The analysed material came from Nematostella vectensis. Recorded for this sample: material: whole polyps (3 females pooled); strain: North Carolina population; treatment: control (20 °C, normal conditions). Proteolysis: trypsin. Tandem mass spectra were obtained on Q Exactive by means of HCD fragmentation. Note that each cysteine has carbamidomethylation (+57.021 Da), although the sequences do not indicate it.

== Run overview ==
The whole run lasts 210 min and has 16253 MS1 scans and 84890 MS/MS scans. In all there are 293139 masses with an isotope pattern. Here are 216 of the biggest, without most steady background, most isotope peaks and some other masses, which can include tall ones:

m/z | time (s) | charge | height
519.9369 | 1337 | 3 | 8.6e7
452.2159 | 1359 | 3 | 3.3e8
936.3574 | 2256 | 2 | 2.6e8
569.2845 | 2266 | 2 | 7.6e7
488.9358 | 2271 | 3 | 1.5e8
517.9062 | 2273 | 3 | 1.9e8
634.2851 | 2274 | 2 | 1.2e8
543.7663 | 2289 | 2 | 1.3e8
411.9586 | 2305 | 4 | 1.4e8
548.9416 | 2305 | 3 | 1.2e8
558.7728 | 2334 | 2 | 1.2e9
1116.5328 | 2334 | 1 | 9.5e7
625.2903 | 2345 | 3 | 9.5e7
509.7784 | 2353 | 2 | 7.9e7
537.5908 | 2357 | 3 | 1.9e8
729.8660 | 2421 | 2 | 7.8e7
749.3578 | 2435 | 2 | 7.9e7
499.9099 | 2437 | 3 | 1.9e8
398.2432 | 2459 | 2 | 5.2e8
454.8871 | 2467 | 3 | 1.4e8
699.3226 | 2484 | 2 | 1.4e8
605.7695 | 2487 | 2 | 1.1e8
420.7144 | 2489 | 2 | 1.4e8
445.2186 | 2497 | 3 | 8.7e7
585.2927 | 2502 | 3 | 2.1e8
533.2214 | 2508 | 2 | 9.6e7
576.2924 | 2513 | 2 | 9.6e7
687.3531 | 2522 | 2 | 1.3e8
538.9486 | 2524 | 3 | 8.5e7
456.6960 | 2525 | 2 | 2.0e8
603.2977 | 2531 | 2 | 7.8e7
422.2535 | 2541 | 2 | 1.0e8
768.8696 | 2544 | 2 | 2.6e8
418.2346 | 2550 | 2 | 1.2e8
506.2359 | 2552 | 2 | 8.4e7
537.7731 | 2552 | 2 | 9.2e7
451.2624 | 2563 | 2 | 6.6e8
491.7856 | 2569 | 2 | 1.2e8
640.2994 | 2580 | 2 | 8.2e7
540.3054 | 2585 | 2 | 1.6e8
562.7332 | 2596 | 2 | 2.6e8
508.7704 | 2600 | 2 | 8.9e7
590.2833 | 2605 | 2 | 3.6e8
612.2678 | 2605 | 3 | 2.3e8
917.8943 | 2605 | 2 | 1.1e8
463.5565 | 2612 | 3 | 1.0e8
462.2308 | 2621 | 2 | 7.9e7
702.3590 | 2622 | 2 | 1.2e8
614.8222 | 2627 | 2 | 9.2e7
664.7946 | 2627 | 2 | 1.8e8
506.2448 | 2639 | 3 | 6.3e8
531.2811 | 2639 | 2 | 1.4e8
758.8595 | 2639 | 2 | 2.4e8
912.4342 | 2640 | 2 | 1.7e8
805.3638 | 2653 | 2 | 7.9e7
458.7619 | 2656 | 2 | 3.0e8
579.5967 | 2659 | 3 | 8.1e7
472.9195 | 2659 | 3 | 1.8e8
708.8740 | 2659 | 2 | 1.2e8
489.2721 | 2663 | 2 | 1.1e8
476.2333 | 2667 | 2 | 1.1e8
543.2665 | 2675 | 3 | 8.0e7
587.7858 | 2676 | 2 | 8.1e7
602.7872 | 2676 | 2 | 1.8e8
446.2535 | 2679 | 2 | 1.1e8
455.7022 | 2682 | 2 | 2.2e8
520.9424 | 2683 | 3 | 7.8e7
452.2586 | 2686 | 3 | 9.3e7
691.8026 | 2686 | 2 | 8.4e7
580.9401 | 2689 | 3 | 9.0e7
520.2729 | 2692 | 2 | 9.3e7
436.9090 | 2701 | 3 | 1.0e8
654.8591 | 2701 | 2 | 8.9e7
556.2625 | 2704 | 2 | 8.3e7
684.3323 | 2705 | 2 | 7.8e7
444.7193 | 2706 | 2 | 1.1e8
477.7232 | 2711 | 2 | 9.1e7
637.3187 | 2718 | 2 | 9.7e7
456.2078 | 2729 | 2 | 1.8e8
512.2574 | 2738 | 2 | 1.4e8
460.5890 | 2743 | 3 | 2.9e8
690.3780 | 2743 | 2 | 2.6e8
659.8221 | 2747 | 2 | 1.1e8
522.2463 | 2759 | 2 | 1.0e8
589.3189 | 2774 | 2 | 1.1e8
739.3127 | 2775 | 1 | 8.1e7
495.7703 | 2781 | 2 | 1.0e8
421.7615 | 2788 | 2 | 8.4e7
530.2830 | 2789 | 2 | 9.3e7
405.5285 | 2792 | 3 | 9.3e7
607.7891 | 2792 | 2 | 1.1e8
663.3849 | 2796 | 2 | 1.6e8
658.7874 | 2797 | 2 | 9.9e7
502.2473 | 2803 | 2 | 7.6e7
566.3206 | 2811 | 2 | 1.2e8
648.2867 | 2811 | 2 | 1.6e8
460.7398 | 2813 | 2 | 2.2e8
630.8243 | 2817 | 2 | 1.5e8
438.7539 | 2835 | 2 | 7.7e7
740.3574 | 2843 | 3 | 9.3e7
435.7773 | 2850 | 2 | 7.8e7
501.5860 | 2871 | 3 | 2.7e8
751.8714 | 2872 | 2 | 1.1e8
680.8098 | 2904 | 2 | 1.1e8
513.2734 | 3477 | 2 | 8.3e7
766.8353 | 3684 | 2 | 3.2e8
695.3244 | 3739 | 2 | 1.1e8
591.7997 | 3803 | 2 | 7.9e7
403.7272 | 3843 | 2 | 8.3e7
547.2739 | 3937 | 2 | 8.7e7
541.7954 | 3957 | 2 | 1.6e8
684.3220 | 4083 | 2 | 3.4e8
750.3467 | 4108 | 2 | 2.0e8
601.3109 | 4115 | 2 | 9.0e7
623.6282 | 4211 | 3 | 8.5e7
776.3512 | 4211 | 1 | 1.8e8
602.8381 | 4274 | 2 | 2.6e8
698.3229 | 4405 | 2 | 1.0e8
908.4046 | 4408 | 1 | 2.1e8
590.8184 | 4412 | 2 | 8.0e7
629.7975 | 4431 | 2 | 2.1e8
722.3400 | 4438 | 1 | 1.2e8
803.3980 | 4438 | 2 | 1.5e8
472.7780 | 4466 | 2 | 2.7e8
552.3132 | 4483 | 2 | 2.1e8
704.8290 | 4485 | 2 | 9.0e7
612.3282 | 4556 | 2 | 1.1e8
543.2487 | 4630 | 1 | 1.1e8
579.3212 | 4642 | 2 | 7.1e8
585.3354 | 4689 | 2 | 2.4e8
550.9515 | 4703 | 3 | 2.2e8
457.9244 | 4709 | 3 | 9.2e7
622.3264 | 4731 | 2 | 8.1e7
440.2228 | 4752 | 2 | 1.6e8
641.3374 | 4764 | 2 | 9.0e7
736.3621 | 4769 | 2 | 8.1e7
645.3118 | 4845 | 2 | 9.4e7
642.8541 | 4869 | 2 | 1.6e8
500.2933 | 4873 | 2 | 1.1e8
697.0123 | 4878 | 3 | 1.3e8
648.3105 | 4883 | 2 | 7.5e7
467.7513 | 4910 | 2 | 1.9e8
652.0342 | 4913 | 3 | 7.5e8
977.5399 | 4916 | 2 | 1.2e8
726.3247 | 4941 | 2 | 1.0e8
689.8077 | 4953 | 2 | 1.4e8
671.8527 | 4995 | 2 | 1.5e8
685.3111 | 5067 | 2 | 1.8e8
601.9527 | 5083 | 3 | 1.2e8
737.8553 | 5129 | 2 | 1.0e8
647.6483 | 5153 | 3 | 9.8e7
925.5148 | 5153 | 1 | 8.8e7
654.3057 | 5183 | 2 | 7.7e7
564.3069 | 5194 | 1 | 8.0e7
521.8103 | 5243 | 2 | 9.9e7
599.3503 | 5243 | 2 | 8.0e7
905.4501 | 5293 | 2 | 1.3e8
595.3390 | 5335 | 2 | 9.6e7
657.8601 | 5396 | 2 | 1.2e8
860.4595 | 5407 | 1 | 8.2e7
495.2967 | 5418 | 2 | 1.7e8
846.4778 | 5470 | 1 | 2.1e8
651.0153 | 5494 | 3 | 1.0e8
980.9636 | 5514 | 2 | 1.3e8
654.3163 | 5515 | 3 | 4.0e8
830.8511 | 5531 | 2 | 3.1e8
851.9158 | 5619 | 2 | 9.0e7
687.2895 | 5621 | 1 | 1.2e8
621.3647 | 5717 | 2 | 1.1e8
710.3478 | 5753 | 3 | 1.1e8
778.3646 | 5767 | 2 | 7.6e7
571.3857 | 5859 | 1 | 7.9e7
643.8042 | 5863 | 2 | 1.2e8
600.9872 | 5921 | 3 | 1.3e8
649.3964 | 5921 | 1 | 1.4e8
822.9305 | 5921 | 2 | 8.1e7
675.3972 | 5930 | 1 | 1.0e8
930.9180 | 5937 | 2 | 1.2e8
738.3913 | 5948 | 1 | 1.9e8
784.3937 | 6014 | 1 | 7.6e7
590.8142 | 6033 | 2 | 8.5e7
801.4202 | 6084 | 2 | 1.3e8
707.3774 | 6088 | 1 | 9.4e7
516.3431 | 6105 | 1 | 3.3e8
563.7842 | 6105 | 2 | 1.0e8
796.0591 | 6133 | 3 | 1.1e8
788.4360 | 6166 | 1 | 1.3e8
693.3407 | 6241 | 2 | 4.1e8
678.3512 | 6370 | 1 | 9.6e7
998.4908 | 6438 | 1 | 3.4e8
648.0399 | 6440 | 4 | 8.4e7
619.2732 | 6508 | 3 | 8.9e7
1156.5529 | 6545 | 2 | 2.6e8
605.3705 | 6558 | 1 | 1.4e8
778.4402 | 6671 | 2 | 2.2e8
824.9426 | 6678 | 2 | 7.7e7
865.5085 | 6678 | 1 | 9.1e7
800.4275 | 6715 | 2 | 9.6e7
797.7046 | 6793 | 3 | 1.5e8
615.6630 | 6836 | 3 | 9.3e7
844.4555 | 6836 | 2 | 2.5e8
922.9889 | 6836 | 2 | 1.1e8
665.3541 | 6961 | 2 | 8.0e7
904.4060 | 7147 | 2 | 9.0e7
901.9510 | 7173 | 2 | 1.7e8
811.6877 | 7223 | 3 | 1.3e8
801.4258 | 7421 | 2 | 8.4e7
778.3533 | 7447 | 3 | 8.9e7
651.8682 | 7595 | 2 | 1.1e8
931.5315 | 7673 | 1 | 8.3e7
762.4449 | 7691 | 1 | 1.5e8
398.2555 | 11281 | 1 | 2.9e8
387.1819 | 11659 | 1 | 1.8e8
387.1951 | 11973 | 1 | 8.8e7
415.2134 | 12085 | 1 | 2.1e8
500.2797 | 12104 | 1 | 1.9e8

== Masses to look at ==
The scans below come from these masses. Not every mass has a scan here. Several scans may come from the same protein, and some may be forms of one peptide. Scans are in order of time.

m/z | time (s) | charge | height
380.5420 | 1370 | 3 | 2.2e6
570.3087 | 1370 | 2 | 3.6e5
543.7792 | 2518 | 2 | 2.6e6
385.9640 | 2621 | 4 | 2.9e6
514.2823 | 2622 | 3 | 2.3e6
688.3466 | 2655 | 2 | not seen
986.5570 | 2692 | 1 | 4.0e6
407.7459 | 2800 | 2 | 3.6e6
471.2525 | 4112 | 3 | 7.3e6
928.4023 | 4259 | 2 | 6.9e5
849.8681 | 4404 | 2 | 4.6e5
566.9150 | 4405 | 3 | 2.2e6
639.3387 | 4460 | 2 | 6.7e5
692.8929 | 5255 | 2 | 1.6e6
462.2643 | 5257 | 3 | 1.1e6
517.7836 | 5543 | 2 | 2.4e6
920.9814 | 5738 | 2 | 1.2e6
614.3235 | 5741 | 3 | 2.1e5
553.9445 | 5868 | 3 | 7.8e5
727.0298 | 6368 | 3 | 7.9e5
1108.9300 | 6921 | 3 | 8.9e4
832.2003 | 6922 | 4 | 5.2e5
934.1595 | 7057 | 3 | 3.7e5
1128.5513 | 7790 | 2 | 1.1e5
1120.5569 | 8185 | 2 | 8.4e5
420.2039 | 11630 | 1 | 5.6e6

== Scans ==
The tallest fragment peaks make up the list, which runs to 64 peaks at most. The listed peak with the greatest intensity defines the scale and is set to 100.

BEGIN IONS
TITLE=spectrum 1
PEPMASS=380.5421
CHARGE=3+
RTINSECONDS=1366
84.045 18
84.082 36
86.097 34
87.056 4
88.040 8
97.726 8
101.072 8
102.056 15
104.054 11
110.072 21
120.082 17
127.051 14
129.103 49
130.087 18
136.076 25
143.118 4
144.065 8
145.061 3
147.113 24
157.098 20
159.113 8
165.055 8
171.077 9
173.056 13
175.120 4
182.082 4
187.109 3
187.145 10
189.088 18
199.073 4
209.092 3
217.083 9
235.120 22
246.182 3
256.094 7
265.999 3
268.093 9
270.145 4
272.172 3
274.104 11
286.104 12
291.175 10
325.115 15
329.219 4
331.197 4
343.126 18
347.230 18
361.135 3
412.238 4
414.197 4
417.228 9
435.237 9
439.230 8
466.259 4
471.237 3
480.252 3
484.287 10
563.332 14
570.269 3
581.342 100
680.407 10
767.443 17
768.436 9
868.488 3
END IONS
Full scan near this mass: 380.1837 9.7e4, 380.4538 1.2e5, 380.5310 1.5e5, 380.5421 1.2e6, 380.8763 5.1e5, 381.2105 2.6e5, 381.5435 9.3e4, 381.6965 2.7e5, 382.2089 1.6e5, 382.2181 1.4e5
Assigned peaks: 147.113 [y1 +K]; 246.182 [y2 +V]; 347.230 [y3 +T]; 484.287 [y4 +H]; 581.342 [y5 +P]; 291.175 [y5++]; 680.407 [y6 +V]; 767.443 [y7 +S]; 868.488 [y8 +T]; 157.098 [b2 +VG]; 130.087 [y1-NH3]; 329.219 [y3-H2O]; 563.332 [y5-H2O]; 129.103 [a2]; 145.061 [int. GD-CO]; 159.113 [int. SV-CO]; 171.077 [int. TS-H2O]; 173.056 [int. GD]; 187.109 [int. SV]; 189.088 [int. TS]; 199.073 [int. DT-H2O]; 217.083 [int. DT]; 235.120 [int. PH]; 256.094 [int. GDT-H2O]; 274.104 [int. GDT]; 361.135 [int. GDTS]; 435.237 [int. VPHT]; 84.082 [Imm-K-NH3]; 88.040 [Imm-D]; 110.072 [Imm-H]
Possible peptides:
  VGDTSVPHTVK [confident]

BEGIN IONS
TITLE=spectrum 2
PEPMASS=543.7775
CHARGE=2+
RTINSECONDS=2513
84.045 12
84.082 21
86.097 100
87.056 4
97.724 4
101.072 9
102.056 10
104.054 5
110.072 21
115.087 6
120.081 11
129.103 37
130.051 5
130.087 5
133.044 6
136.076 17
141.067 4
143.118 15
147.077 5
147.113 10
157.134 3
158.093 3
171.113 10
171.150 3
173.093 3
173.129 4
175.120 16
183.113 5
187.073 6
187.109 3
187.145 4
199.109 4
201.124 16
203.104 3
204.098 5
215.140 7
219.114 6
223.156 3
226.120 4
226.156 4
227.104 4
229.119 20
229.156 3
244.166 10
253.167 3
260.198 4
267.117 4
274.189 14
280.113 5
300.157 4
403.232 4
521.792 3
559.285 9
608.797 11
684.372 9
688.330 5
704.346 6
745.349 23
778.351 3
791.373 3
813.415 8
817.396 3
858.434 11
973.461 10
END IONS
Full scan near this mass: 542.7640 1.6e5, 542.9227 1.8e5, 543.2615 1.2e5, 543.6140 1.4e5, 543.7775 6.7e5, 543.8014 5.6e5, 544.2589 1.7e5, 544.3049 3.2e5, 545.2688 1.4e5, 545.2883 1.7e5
Assigned peaks: 147.113 [y1 +K]; 244.166 [y2 +P]; 559.285 [y5 +SNN]; 688.330 [y6 +E]; 745.349 [y7 +G]; 858.434 [y8 +L]; 973.461 [y9 +D]; 229.119 [b2 +ID]; 129.103 [y1-H2O]; 130.087 [y1-NH3]; 226.156 [y2-H2O]; 201.124 [a2]; 300.157 [int. LGE]; 84.045 [Imm-E-H2O]; 84.082 [Imm-K-NH3]; 86.097 [Imm-L/I]; 87.056 [Imm-N]; 102.056 [Imm-E]
Possible peptides:
  IDLGESNNPK [confident]

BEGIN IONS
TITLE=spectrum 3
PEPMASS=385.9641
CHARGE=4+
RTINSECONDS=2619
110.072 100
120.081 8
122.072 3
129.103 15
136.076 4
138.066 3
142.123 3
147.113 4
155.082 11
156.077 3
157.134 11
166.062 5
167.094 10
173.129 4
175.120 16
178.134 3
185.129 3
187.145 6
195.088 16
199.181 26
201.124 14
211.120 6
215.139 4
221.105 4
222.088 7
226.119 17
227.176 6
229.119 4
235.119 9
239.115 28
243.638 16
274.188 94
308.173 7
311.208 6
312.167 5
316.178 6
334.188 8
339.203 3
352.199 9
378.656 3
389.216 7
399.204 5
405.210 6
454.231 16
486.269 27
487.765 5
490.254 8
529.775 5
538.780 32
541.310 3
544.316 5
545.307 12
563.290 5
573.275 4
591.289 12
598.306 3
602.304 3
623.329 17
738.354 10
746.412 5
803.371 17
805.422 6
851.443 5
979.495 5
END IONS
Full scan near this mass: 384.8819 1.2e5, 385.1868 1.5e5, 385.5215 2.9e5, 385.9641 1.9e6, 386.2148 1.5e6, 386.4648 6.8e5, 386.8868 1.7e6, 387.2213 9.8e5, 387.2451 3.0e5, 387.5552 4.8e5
Assigned peaks: 175.120 [y1 +R]; 274.188 [y2 +V]; 389.216 [y3 +D]; 486.269 [y4 +P]; 243.638 [y4++]; 623.329 [y5 +H]; 312.167 [y5++]; 738.354 [y6 +D]; 851.443 [y7 +L]; 979.495 [y9 +GA]; 490.254 [y9++]; 538.780 [y10++ +P]; 405.210 [y11+++ +H]; 227.176 [b2 +IL]; 529.775 [y10-H2O++]; 598.306 [y11-H2O++]; 199.181 [a2]; 155.082 [int. PG]; 157.134 [int. AL-CO]; 185.129 [int. AL]; 187.145 [int. LT-CO]; 201.124 [int. LD-CO]; 211.120 [int. TH-CO]; 215.139 [int. LT]; 221.105 [int. TH-H2O]; 226.119 [int. PGA]; 229.119 [int. LD]; 235.119 [int. HP]; 239.115 [int. TH]; 334.188 [int. LTH-H2O]; 339.203 [int. PGAL]; 352.199 [int. LTH]; 454.231 [int. PGALD]; 591.289 [int. PGALDH]; 110.072 [Imm-H]
Possible peptides:
  ILTHPGALDHPDVR [confident]

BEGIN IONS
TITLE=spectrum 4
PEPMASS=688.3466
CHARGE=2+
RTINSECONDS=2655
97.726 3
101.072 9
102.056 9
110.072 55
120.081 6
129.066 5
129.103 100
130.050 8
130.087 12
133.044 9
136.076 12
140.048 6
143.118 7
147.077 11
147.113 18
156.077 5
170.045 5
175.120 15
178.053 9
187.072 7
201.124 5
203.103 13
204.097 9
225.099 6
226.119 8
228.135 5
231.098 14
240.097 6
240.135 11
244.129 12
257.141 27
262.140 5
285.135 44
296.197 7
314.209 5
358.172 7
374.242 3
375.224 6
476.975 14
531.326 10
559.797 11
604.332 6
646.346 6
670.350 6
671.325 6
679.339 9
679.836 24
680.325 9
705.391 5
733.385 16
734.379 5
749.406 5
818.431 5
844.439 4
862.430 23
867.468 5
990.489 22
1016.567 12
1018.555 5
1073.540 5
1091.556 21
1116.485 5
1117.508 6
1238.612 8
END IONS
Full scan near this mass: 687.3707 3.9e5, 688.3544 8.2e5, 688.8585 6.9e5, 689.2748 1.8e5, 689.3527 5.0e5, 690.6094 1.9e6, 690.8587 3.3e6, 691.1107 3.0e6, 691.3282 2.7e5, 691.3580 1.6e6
Assigned peaks: 147.113 [y1 +K]; 374.242 [y3 +NI]; 604.332 [y5 +TE]; 818.431 [y7 +VD]; 1091.556 [y10 +TTA]; 1238.612 [y11 +F]; 285.135 [b2 +HF]; 1116.485 [b10]; 129.103 [y1-H2O]; 130.087 [y1-NH3]; 1073.540 [y10-H2O]; 257.141 [a2]; 679.339 [precursor-H2O++]; 679.836 [precursor-NH3++]; 102.056 [Imm-E]; 110.072 [Imm-H]; 120.081 [Imm-F]
Possible peptides:
  HFTTAVDTENIK [fairly confident]

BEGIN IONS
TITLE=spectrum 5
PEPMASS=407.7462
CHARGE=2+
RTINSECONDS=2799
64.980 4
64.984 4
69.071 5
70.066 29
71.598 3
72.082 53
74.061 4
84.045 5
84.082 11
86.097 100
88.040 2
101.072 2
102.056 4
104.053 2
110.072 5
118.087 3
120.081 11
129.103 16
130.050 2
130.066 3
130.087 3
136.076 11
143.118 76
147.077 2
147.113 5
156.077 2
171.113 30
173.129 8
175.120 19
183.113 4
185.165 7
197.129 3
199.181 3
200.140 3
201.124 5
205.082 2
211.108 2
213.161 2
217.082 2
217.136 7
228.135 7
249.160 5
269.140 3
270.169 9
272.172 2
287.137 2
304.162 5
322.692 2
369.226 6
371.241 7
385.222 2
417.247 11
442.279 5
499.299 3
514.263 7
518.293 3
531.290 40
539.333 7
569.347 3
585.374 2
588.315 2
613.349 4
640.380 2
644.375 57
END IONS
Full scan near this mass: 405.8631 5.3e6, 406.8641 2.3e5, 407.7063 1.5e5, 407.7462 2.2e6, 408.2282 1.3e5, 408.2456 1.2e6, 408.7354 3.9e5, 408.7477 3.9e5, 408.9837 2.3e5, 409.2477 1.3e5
Assigned peaks: 175.120 [y1 +R]; 304.162 [y2 +E]; 417.247 [y3 +L]; 531.290 [y4 +N]; 644.375 [y5 +I]; 322.692 [y5++]; 171.113 [b2 +AV]; 287.137 [y2-NH3]; 514.263 [y4-NH3]; 143.118 [a2]; 185.165 [int. VI-CO]; 200.140 [int. IN-CO]; 213.161 [int. VI]; 228.135 [int. IN]; 72.082 [Imm-V]; 84.045 [Imm-E-H2O]; 86.097 [Imm-L/I]; 102.056 [Imm-E]
Possible peptides:
  AVINLER [fairly confident]

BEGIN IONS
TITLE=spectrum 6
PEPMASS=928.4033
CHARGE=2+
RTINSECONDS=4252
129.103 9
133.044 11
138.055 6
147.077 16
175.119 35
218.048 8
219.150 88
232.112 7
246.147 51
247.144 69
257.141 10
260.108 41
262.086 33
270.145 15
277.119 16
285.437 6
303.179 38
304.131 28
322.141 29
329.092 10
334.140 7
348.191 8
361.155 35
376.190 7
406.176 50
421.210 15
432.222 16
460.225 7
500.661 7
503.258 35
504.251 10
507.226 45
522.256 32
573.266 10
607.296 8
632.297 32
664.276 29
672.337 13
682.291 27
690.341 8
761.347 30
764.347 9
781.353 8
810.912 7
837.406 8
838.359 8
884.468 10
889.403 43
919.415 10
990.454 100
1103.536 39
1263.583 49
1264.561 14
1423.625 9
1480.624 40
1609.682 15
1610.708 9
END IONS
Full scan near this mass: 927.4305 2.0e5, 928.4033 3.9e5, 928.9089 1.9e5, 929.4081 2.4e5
Assigned peaks: 175.119 [y1 +R]; 303.179 [y2 +Q]; 432.222 [y3 +E]; 503.258 [y4 +A]; 632.297 [y5 +E]; 761.347 [y6 +E]; 889.403 [y7 +Q]; 990.454 [y8 +T]; 1103.536 [y9 +L]; 1263.583 [y10 +C]; 1480.624 [y12 +GC]; 1609.682 [y13 +E]; 247.144 [b2 +VF]; 376.190 [b3 +E]; 219.150 [a2]; 348.191 [a3]; 277.119 [int. FE]; 334.140 [int. FEG]; 133.044 [Imm-C(cam)]
Possible peptides:
  VFEGCCLTQEEAEQR [fairly confident]

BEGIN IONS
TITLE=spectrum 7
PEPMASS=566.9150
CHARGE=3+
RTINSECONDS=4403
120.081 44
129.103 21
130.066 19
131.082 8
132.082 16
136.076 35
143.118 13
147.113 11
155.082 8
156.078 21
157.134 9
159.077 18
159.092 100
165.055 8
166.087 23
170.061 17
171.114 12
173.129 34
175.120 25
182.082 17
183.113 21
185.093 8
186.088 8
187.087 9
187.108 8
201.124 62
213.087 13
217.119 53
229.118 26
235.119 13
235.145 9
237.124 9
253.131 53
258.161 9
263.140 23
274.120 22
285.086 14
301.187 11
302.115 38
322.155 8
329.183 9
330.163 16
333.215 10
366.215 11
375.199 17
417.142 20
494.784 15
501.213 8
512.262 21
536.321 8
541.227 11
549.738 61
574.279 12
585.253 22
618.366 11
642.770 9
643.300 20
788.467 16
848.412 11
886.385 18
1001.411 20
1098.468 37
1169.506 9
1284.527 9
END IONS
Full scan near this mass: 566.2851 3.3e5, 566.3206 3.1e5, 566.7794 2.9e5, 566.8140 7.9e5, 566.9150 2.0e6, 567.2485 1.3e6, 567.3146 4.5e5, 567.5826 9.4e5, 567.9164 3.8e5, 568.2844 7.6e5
Assigned peaks: 175.120 [y1 +R]; 375.199 [y3 +AE]; 512.262 [y4 +H]; 643.300 [y5 +M]; 322.155 [y5++]; 886.385 [y7 +NE]; 1001.411 [y8 +D]; 501.213 [y8++]; 1098.468 [y9 +P]; 549.738 [y9++]; 1169.506 [y10 +A]; 585.253 [y10++]; 1284.527 [y11 +D]; 642.770 [y11++]; 229.118 [b2 +ID]; 541.227 [y9-NH3++]; 201.124 [a2]; 417.142 [int. DWD]; 159.092 [Imm-W]
Possible peptides:
  IDWDAPDNEMHAER [confident]

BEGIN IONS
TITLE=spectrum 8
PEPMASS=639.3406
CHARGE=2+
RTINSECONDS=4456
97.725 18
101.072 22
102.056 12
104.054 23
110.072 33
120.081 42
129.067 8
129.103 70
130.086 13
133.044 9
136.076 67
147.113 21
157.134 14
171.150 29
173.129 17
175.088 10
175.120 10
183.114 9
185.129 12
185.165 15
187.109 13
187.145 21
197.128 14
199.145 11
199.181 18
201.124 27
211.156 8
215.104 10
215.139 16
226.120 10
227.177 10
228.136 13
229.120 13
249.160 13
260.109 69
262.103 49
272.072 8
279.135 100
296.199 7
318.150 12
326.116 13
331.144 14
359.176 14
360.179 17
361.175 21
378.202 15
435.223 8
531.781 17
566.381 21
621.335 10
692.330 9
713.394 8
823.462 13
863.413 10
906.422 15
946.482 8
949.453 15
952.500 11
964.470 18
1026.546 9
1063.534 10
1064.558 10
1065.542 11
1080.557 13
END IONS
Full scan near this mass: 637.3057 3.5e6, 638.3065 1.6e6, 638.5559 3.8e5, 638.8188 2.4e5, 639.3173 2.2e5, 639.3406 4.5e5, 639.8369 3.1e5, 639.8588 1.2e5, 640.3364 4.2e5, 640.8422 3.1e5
Assigned peaks: 147.113 [y1 +K]; 435.223 [y4 +SSN]; 318.150 [y6++ +AE]; 863.413 [y8 +DL]; 964.470 [y9 +T]; 201.124 [b2 +VT]; 129.103 [y1-H2O]; 130.086 [y1-NH3]; 183.114 [b2-H2O]; 296.199 [b3-H2O]; 173.129 [a2]; 102.056 [Imm-E]
Possible peptides:
  VTITDLAESSNK [fairly confident]

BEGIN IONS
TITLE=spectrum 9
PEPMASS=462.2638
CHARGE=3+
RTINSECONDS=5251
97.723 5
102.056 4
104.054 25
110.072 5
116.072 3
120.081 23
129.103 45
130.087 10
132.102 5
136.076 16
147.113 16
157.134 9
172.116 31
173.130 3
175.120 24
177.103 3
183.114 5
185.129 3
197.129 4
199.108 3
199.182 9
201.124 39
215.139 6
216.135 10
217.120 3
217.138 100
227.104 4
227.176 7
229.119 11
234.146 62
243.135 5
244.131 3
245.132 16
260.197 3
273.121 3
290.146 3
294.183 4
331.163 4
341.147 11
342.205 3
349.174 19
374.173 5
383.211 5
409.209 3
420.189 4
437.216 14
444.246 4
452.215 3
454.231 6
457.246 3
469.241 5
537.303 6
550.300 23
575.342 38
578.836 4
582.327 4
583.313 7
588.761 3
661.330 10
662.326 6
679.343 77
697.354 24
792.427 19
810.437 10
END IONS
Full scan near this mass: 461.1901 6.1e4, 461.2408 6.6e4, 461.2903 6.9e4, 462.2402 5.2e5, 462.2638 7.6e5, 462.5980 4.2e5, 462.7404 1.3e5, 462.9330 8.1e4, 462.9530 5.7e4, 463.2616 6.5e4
Assigned peaks: 147.113 [y1 +K]; 234.146 [y2 +S]; 349.174 [y3 +D]; 575.342 [y5 +LL]; 578.836 [y10++]; 229.119 [b2 +DL]; 583.313 [b5 +KPE]; 697.354 [b6 +N]; 810.437 [b7 +I]; 129.103 [y1-H2O]; 130.087 [y1-NH3]; 216.135 [y2-H2O]; 217.120 [y2-NH3]; 331.163 [y3-H2O]; 444.246 [y4-H2O]; 679.343 [b6-H2O]; 792.427 [b7-H2O]; 201.124 [a2]; 199.108 [int. PE-CO]; 199.182 [int. IL-CO]; 227.104 [int. PE]; 227.176 [int. IL]; 341.147 [int. PEN]; 342.205 [int. LLD]; 454.231 [int. PENI]; 469.241 [int. KPEN]; 102.056 [Imm-E]
Possible peptides:
  DLKPENILLDSK [confident]

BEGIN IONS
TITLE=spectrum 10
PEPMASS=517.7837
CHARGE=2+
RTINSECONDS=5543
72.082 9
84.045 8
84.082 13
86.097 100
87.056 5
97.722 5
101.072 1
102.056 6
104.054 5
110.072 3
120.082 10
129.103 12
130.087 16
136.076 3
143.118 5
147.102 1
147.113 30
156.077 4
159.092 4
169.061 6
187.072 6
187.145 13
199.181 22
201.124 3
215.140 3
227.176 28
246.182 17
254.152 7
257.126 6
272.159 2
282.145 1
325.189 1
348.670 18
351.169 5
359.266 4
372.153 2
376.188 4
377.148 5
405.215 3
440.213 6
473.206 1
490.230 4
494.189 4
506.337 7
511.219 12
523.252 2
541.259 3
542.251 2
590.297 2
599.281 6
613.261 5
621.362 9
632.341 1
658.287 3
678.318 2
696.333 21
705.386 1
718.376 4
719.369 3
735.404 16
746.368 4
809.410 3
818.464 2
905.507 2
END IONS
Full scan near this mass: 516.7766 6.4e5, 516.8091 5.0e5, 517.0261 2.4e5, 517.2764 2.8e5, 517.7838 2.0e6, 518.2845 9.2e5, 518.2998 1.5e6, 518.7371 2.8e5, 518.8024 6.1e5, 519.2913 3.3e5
Assigned peaks: 147.113 [y1 +K]; 246.182 [y2 +V]; 359.266 [y3 +I]; 506.337 [y4 +F]; 621.362 [y5 +D]; 735.404 [y6 +N]; 905.507 [y8 +GL]; 187.072 [b2 +EG]; 129.103 [y1-H2O]; 130.087 [y1-NH3]; 718.376 [y6-NH3]; 169.061 [b2-H2O]; 282.145 [b3-H2O]; 511.219 [b5-H2O]; 658.287 [b6-H2O]; 102.056 [a1]; 272.159 [a3]; 376.188 [int. DFI]; 377.148 [int. NDF]; 490.230 [int. LNDF]; 72.082 [Imm-V]; 84.045 [Imm-E-H2O]; 84.082 [Imm-K-NH3]; 86.097 [Imm-L/I]; 87.056 [Imm-N]; 120.082 [Imm-F]
Possible peptides:
  EGLNDFIVK [confident]

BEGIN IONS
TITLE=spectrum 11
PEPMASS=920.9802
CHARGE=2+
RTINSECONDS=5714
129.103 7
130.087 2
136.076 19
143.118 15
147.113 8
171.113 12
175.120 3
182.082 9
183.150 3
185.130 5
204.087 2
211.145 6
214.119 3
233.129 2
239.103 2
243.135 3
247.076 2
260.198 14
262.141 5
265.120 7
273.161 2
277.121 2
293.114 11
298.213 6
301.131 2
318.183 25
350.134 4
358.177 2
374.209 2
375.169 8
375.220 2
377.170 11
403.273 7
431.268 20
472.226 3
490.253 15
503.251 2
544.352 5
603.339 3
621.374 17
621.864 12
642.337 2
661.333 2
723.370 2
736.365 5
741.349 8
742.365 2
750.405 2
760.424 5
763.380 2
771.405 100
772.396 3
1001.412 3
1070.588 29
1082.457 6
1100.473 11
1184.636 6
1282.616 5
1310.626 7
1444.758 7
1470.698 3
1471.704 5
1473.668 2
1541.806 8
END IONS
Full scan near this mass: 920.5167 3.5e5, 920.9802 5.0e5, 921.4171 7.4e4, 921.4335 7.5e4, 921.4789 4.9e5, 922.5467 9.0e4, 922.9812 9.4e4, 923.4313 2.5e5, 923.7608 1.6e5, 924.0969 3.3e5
Assigned peaks: 147.113 [y1 +K]; 260.198 [y2 +L]; 760.424 [y7]; 1070.588 [y10 +PNV]; 1184.636 [y11 +N]; 1444.758 [y13 +PY]; 1541.806 [y14 +P]; 771.405 [y14++]; 171.113 [b2 +GI]; 129.103 [y1-H2O]; 130.087 [y1-NH3]; 143.118 [a2]; 214.119 [int. NV]; 243.135 [int. IE]; 358.177 [int. PPY]; 375.169 [int. PYN]; 136.076 [Imm-Y]
Possible peptides:
  GIEPPYNPNVSGQLDLK [confident]

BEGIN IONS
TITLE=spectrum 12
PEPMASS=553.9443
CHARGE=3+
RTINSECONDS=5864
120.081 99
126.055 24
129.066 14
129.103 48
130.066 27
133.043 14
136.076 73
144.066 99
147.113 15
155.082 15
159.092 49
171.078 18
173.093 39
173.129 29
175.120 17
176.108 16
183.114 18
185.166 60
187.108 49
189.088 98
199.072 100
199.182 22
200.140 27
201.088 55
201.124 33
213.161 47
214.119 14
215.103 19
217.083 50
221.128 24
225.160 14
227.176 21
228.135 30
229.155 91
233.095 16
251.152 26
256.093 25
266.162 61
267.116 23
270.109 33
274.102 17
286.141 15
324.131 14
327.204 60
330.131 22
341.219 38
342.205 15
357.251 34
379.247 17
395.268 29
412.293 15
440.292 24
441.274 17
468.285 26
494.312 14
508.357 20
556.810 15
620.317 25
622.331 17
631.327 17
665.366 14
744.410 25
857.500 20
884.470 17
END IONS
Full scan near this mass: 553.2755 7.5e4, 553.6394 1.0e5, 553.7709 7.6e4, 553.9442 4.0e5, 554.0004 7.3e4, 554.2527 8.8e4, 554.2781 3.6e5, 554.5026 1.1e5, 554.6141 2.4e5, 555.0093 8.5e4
Assigned peaks: 229.155 [y2 +PL]; 357.251 [y3 +K]; 494.312 [y4 +H]; 556.810 [y9++]; 622.331 [y10++ +M]; 217.083 [b2 +DT]; 199.072 [b2-H2O]; 270.109 [b3-H2O]; 189.088 [a2]; 341.219 [int. NIL]; 379.247 [int. LHK]; 136.076 [Imm-Y]
Possible peptides:
  DTAEMYDNILHKPL [fairly confident]

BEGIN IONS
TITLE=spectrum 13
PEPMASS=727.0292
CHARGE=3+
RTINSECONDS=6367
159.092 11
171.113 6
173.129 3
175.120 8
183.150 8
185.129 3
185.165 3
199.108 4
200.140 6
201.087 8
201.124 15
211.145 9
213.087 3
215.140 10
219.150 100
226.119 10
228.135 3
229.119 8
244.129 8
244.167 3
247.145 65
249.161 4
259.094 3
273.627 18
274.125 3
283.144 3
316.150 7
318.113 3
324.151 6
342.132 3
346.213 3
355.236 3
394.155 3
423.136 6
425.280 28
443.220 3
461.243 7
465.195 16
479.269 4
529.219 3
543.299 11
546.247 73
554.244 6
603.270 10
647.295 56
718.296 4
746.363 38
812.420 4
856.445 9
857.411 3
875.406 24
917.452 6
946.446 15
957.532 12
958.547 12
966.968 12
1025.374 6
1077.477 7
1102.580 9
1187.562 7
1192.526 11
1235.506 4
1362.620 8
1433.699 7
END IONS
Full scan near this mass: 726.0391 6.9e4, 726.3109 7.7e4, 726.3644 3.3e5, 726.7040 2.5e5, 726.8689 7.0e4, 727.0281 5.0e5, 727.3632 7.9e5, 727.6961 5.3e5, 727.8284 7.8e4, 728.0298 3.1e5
Assigned peaks: 175.120 [y1 +R]; 546.247 [y4 +PNC]; 273.627 [y4++]; 647.295 [y5 +T]; 324.151 [y5++]; 746.363 [y6 +V]; 875.406 [y7 +E]; 946.446 [y8 +A]; 1077.477 [y9 +M]; 1362.620 [y12 +GID]; 966.968 [y17++]; 247.145 [b2 +FV]; 346.213 [b3 +V]; 461.243 [b4 +D]; 1102.580 [b10]; 1433.699 [b13 +MAE]; 529.219 [y4-NH3]; 219.150 [a2]; 171.113 [int. GI]; 173.129 [int. VT-CO]; 199.108 [int. TP]; 201.087 [int. AE]; 201.124 [int. VT]; 229.119 [int. DI]; 244.129 [int. DK]; 318.113 [int. DMA]
Possible peptides:
  FVVDIDKGIDMAEVTPNCR [confident]

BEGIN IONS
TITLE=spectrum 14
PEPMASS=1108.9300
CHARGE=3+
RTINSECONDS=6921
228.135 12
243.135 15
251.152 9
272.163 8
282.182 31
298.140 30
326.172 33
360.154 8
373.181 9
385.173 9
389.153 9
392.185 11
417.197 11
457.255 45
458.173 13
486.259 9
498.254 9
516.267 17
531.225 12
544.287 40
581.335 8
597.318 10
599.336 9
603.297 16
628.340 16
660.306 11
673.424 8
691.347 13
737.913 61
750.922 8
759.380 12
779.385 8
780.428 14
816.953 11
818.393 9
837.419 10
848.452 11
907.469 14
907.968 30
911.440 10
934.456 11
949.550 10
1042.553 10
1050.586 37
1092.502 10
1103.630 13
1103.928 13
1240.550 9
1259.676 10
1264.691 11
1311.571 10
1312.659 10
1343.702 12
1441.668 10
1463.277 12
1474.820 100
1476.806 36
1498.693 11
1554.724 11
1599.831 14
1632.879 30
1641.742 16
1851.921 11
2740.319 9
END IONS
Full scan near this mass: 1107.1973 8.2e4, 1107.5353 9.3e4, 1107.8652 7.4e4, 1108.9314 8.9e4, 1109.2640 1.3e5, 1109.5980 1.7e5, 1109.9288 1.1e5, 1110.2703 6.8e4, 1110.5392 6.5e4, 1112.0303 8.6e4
Assigned peaks: 673.424 [y6]; 949.550 [y8 +FE]; 1050.586 [y9 +T]; 1264.691 [y11 +DV]; 1474.820 [y13 +PL]; 737.913 [y13++]; 1632.879 [y15 +GT]; 816.953 [y15++]; 516.267 [b5]; 1343.702 [b13]; 282.182 [b3-H2O]; 498.254 [b5-H2O]; 597.318 [b6-H2O]; 272.163 [int. SAI]; 326.172 [int. PLD]; 417.197 [int. TVTD]
Possible peptides:
  VTVTDVSAIKDVDYSVGTPLDVTFEKGELVK [fairly confident]

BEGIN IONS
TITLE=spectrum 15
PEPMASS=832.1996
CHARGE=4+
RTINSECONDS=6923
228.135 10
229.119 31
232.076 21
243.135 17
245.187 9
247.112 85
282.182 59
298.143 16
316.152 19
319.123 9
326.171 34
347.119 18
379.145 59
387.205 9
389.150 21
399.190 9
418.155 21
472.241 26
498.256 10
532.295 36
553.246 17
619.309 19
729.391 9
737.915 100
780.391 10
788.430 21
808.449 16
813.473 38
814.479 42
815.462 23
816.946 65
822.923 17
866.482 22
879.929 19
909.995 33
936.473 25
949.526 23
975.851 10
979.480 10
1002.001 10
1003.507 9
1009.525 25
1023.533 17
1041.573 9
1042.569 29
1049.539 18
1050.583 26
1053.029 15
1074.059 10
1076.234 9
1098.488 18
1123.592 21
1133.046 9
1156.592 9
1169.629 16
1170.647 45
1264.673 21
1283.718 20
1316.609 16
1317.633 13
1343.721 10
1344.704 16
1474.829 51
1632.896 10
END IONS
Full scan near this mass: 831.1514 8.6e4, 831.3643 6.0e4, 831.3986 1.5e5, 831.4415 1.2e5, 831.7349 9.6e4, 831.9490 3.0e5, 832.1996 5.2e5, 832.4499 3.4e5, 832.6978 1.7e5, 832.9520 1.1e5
Assigned peaks: 949.526 [y8]; 1050.583 [y9 +T]; 1264.673 [y11 +DV]; 1474.829 [y13 +PL]; 737.915 [y13++]; 788.430 [y14++ +T]; 1632.896 [y15 +G]; 816.946 [y15++]; 866.482 [y16++ +V]; 909.995 [y17++ +S]; 1343.721 [b13]; 729.391 [y13-NH3++]; 808.449 [y15-NH3++]; 282.182 [b3-H2O]; 498.256 [b5-H2O]; 316.152 [int. VTD]; 326.171 [int. PLD]
Possible peptides:
  VTVTDVSAIKDVDYSVGTPLDVTFEKGELVK with an M+1 precursor [fairly confident]

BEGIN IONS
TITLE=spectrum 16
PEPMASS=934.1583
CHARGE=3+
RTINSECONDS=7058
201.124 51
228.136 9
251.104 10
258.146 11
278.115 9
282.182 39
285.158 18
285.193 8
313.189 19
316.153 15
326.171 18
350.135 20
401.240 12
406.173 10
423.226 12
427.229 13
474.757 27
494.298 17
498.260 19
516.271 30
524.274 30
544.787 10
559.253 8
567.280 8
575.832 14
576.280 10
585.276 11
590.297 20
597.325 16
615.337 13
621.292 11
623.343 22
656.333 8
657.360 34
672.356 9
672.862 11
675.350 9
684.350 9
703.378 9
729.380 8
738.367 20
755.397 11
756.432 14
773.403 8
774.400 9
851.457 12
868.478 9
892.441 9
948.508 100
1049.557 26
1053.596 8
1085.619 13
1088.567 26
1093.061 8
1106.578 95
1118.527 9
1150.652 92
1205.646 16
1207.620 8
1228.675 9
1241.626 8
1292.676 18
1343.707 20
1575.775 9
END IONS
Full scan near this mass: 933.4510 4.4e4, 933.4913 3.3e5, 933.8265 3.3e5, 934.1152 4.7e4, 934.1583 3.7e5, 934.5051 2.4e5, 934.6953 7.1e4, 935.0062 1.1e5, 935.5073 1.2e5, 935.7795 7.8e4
Assigned peaks: 423.226 [y3 +FEK]; 524.274 [y4 +T]; 623.343 [y5 +V]; 738.367 [y6 +D]; 851.457 [y7 +L]; 948.508 [y8 +P]; 474.757 [y8++]; 1049.557 [y9 +T]; 1106.578 [y10 +G]; 1205.646 [y11 +V]; 1292.676 [y12 +S]; 201.124 [b2 +VT]; 401.240 [b4 +VT]; 516.271 [b5 +D]; 615.337 [b6 +V]; 773.403 [b8 +SA]; 1228.675 [b12]; 1343.707 [b13 +D]; 672.356 [b13++]; 1088.567 [b21++]; 258.146 [y2-H2O]; 544.787 [y10-H2O++]; 1241.626 [y23-NH3++]; 282.182 [b3-H2O]; 498.260 [b5-H2O]; 597.325 [b6-H2O]; 755.397 [b8-H2O]; 868.478 [b9-H2O]; 251.104 [int. YS]; 316.153 [int. VTD]; 326.171 [int. PLD]; 672.862 [b13++ isotope]; 774.400 [b8 isotope]
Possible peptides:
  VTVTDVSAIKDVDYSVGTPLDVTFEK with an M+2 precursor [confident]

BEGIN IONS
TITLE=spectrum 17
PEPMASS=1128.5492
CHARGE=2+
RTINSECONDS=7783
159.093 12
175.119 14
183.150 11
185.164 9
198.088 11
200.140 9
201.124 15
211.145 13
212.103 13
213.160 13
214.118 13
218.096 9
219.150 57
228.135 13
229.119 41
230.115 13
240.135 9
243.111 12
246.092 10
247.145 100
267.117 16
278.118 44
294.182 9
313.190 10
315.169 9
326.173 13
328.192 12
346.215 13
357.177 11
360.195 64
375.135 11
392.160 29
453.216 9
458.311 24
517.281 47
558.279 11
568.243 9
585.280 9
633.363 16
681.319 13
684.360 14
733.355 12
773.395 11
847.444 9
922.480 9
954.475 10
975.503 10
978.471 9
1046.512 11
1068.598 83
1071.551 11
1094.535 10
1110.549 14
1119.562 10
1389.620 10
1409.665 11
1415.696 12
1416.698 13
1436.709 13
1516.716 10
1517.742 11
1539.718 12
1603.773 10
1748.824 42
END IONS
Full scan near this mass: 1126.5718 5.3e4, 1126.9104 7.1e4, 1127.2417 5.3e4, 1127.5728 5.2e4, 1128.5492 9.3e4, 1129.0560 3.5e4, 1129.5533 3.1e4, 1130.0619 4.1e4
Assigned peaks: 294.182 [y2 +FK]; 1748.824 [y15]; 213.160 [b2 +VL]; 360.195 [b3 +M[+15.9949]]; 1416.698 [b12]; 185.164 [a2]
Possible peptides:
  VLM[+15.9949]FPIEDDQIVEDTEAFK with an M+1 precursor [tentative]

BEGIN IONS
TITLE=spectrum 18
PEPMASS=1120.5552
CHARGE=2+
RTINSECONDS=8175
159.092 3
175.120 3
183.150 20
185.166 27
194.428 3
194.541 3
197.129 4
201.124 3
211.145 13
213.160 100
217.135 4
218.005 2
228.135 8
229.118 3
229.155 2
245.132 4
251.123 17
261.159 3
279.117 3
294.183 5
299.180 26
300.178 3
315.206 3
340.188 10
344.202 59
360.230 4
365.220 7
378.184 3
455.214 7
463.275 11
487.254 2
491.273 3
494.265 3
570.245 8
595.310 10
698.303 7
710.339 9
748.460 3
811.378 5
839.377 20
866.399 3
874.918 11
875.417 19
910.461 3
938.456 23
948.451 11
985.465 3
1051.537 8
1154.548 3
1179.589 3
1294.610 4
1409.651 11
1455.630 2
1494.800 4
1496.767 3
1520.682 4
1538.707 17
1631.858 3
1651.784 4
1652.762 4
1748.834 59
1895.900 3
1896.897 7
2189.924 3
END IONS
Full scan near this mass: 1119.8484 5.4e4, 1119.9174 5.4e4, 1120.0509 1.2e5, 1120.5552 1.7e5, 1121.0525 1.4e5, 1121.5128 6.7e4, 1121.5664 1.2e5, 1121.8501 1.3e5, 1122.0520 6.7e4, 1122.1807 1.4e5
Assigned peaks: 294.183 [y2 +FK]; 365.220 [y3 +A]; 494.265 [y4 +E]; 595.310 [y5 +T]; 710.339 [y6 +D]; 839.377 [y7 +E]; 938.456 [y8 +V]; 1051.537 [y9 +I]; 1179.589 [y10 +Q]; 1294.610 [y11 +D]; 1409.651 [y12 +D]; 1538.707 [y13 +E]; 1651.784 [y14 +I]; 1748.834 [y15 +P]; 874.918 [y15++]; 1895.900 [y16 +F]; 948.451 [y16++]; 213.160 [b2 +VL]; 344.202 [b3 +M]; 491.273 [b4 +F]; 1520.682 [y13-H2O]; 866.399 [y15-NH3++]; 185.166 [a2]; 463.275 [a4]; 183.150 [int. PI-CO]; 201.124 [int. VE-CO]; 211.145 [int. PI]; 229.118 [int. VE]; 245.132 [int. LM]; 251.123 [int. MF-CO]; 279.117 [int. MF]; 340.188 [int. PIE]; 455.214 [int. PIED]; 487.254 [int. FPIE]; 570.245 [int. PIEDD]; 698.303 [int. PIEDDQ]; 875.417 [y15++ isotope]; 1896.897 [y16 isotope]
Possible peptides:
  VLMFPIEDDQIVEDTEAFK with an M+1 precursor [confident]

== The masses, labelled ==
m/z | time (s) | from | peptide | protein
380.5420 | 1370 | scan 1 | VGDTSVPHTVK | Calx-beta domain-containing protein (A7SSS2)
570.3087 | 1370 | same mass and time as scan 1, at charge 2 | VGDTSVPHTVK | Calx-beta domain-containing protein (A7SSS2)
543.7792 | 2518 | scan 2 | IDLGESNNPK | Uncharacterized protein (A7SEW2)
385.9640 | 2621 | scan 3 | ILTHPGALDHPDVR | Uncharacterized protein (A7SEW2)
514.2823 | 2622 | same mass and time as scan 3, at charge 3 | ILTHPGALDHPDVR | Uncharacterized protein (A7SEW2)
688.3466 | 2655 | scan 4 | HFTTAVDTENIK | Uncharacterized protein (A7RKI8)
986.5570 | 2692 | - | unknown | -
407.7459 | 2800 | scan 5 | AVINLER | Calx-beta domain-containing protein (A7SSS2)
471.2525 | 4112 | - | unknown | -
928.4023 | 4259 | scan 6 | VFEGCCLTQEEAEQR | Uncharacterized protein (A7RKI8)
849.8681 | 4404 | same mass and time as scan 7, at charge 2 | IDWDAPDNEMHAER | Uncharacterized protein (A7RKI8)
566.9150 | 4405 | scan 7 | IDWDAPDNEMHAER | Uncharacterized protein (A7RKI8)
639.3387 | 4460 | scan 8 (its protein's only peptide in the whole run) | VTITDLAESSNK | DDRGK domain-containing protein 1 (A7RZE8) (rests on one peptide)
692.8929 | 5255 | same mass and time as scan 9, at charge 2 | DLKPENILLDSK | Uncharacterized protein (A7SEW2)
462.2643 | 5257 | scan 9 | DLKPENILLDSK | Uncharacterized protein (A7SEW2)
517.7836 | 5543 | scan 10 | EGLNDFIVK | Uncharacterized protein (A7SEW2)
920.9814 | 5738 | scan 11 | GIEPPYNPNVSGQLDLK | Uncharacterized protein (A7SEW2)
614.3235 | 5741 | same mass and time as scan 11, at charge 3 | GIEPPYNPNVSGQLDLK | Uncharacterized protein (A7SEW2)
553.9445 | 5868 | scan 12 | DTAEMYDNILHKPL | Uncharacterized protein (A7SEW2)
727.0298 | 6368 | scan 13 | FVVDIDKGIDMAEVTPNCR | 26S proteasome regulatory subunit 8 (A7RGH4)
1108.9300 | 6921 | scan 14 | VTVTDVSAIKDVDYSVGTPLDVTFEKGELVK | Calx-beta domain-containing protein (A7SSS2)
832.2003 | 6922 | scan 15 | VTVTDVSAIKDVDYSVGTPLDVTFEKGELVK with an M+1 precursor | Calx-beta domain-containing protein (A7SSS2)
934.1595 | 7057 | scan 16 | VTVTDVSAIKDVDYSVGTPLDVTFEK with an M+2 precursor | Calx-beta domain-containing protein (A7SSS2)
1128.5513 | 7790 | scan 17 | VLM[+15.9949]FPIEDDQIVEDTEAFK with an M+1 precursor (only a guess) | Calx-beta domain-containing protein (A7SSS2), if the peptide is right
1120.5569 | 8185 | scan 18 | VLMFPIEDDQIVEDTEAFK with an M+1 precursor | Calx-beta domain-containing protein (A7SSS2)
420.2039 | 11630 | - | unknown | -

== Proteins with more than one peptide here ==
- Scans 1, 5, 14, 15, 16 and 18: 5 peptides of Calx-beta domain-containing protein (NEMVEDRAFT_v1g216895, A7SSS2). These scans cover residues 17-66 and 110-127 of its 127 residues. Scan 17 may belong here too.
- Scans 2, 3, 9, 10, 11 and 12: 6 peptides of Uncharacterized protein (NEMVEDRAFT_v1g115630, A7SEW2). These scans cover residues 7-29, 59-68, 198-209, 277-290 and 344-360 of its 410 residues.
- Scans 4, 6 and 7: 3 peptides of Uncharacterized protein (NEMVEDRAFT_v1g234118, A7RKI8). These scans cover residues 2-16, 96-109 and 326-337 of its 358 residues.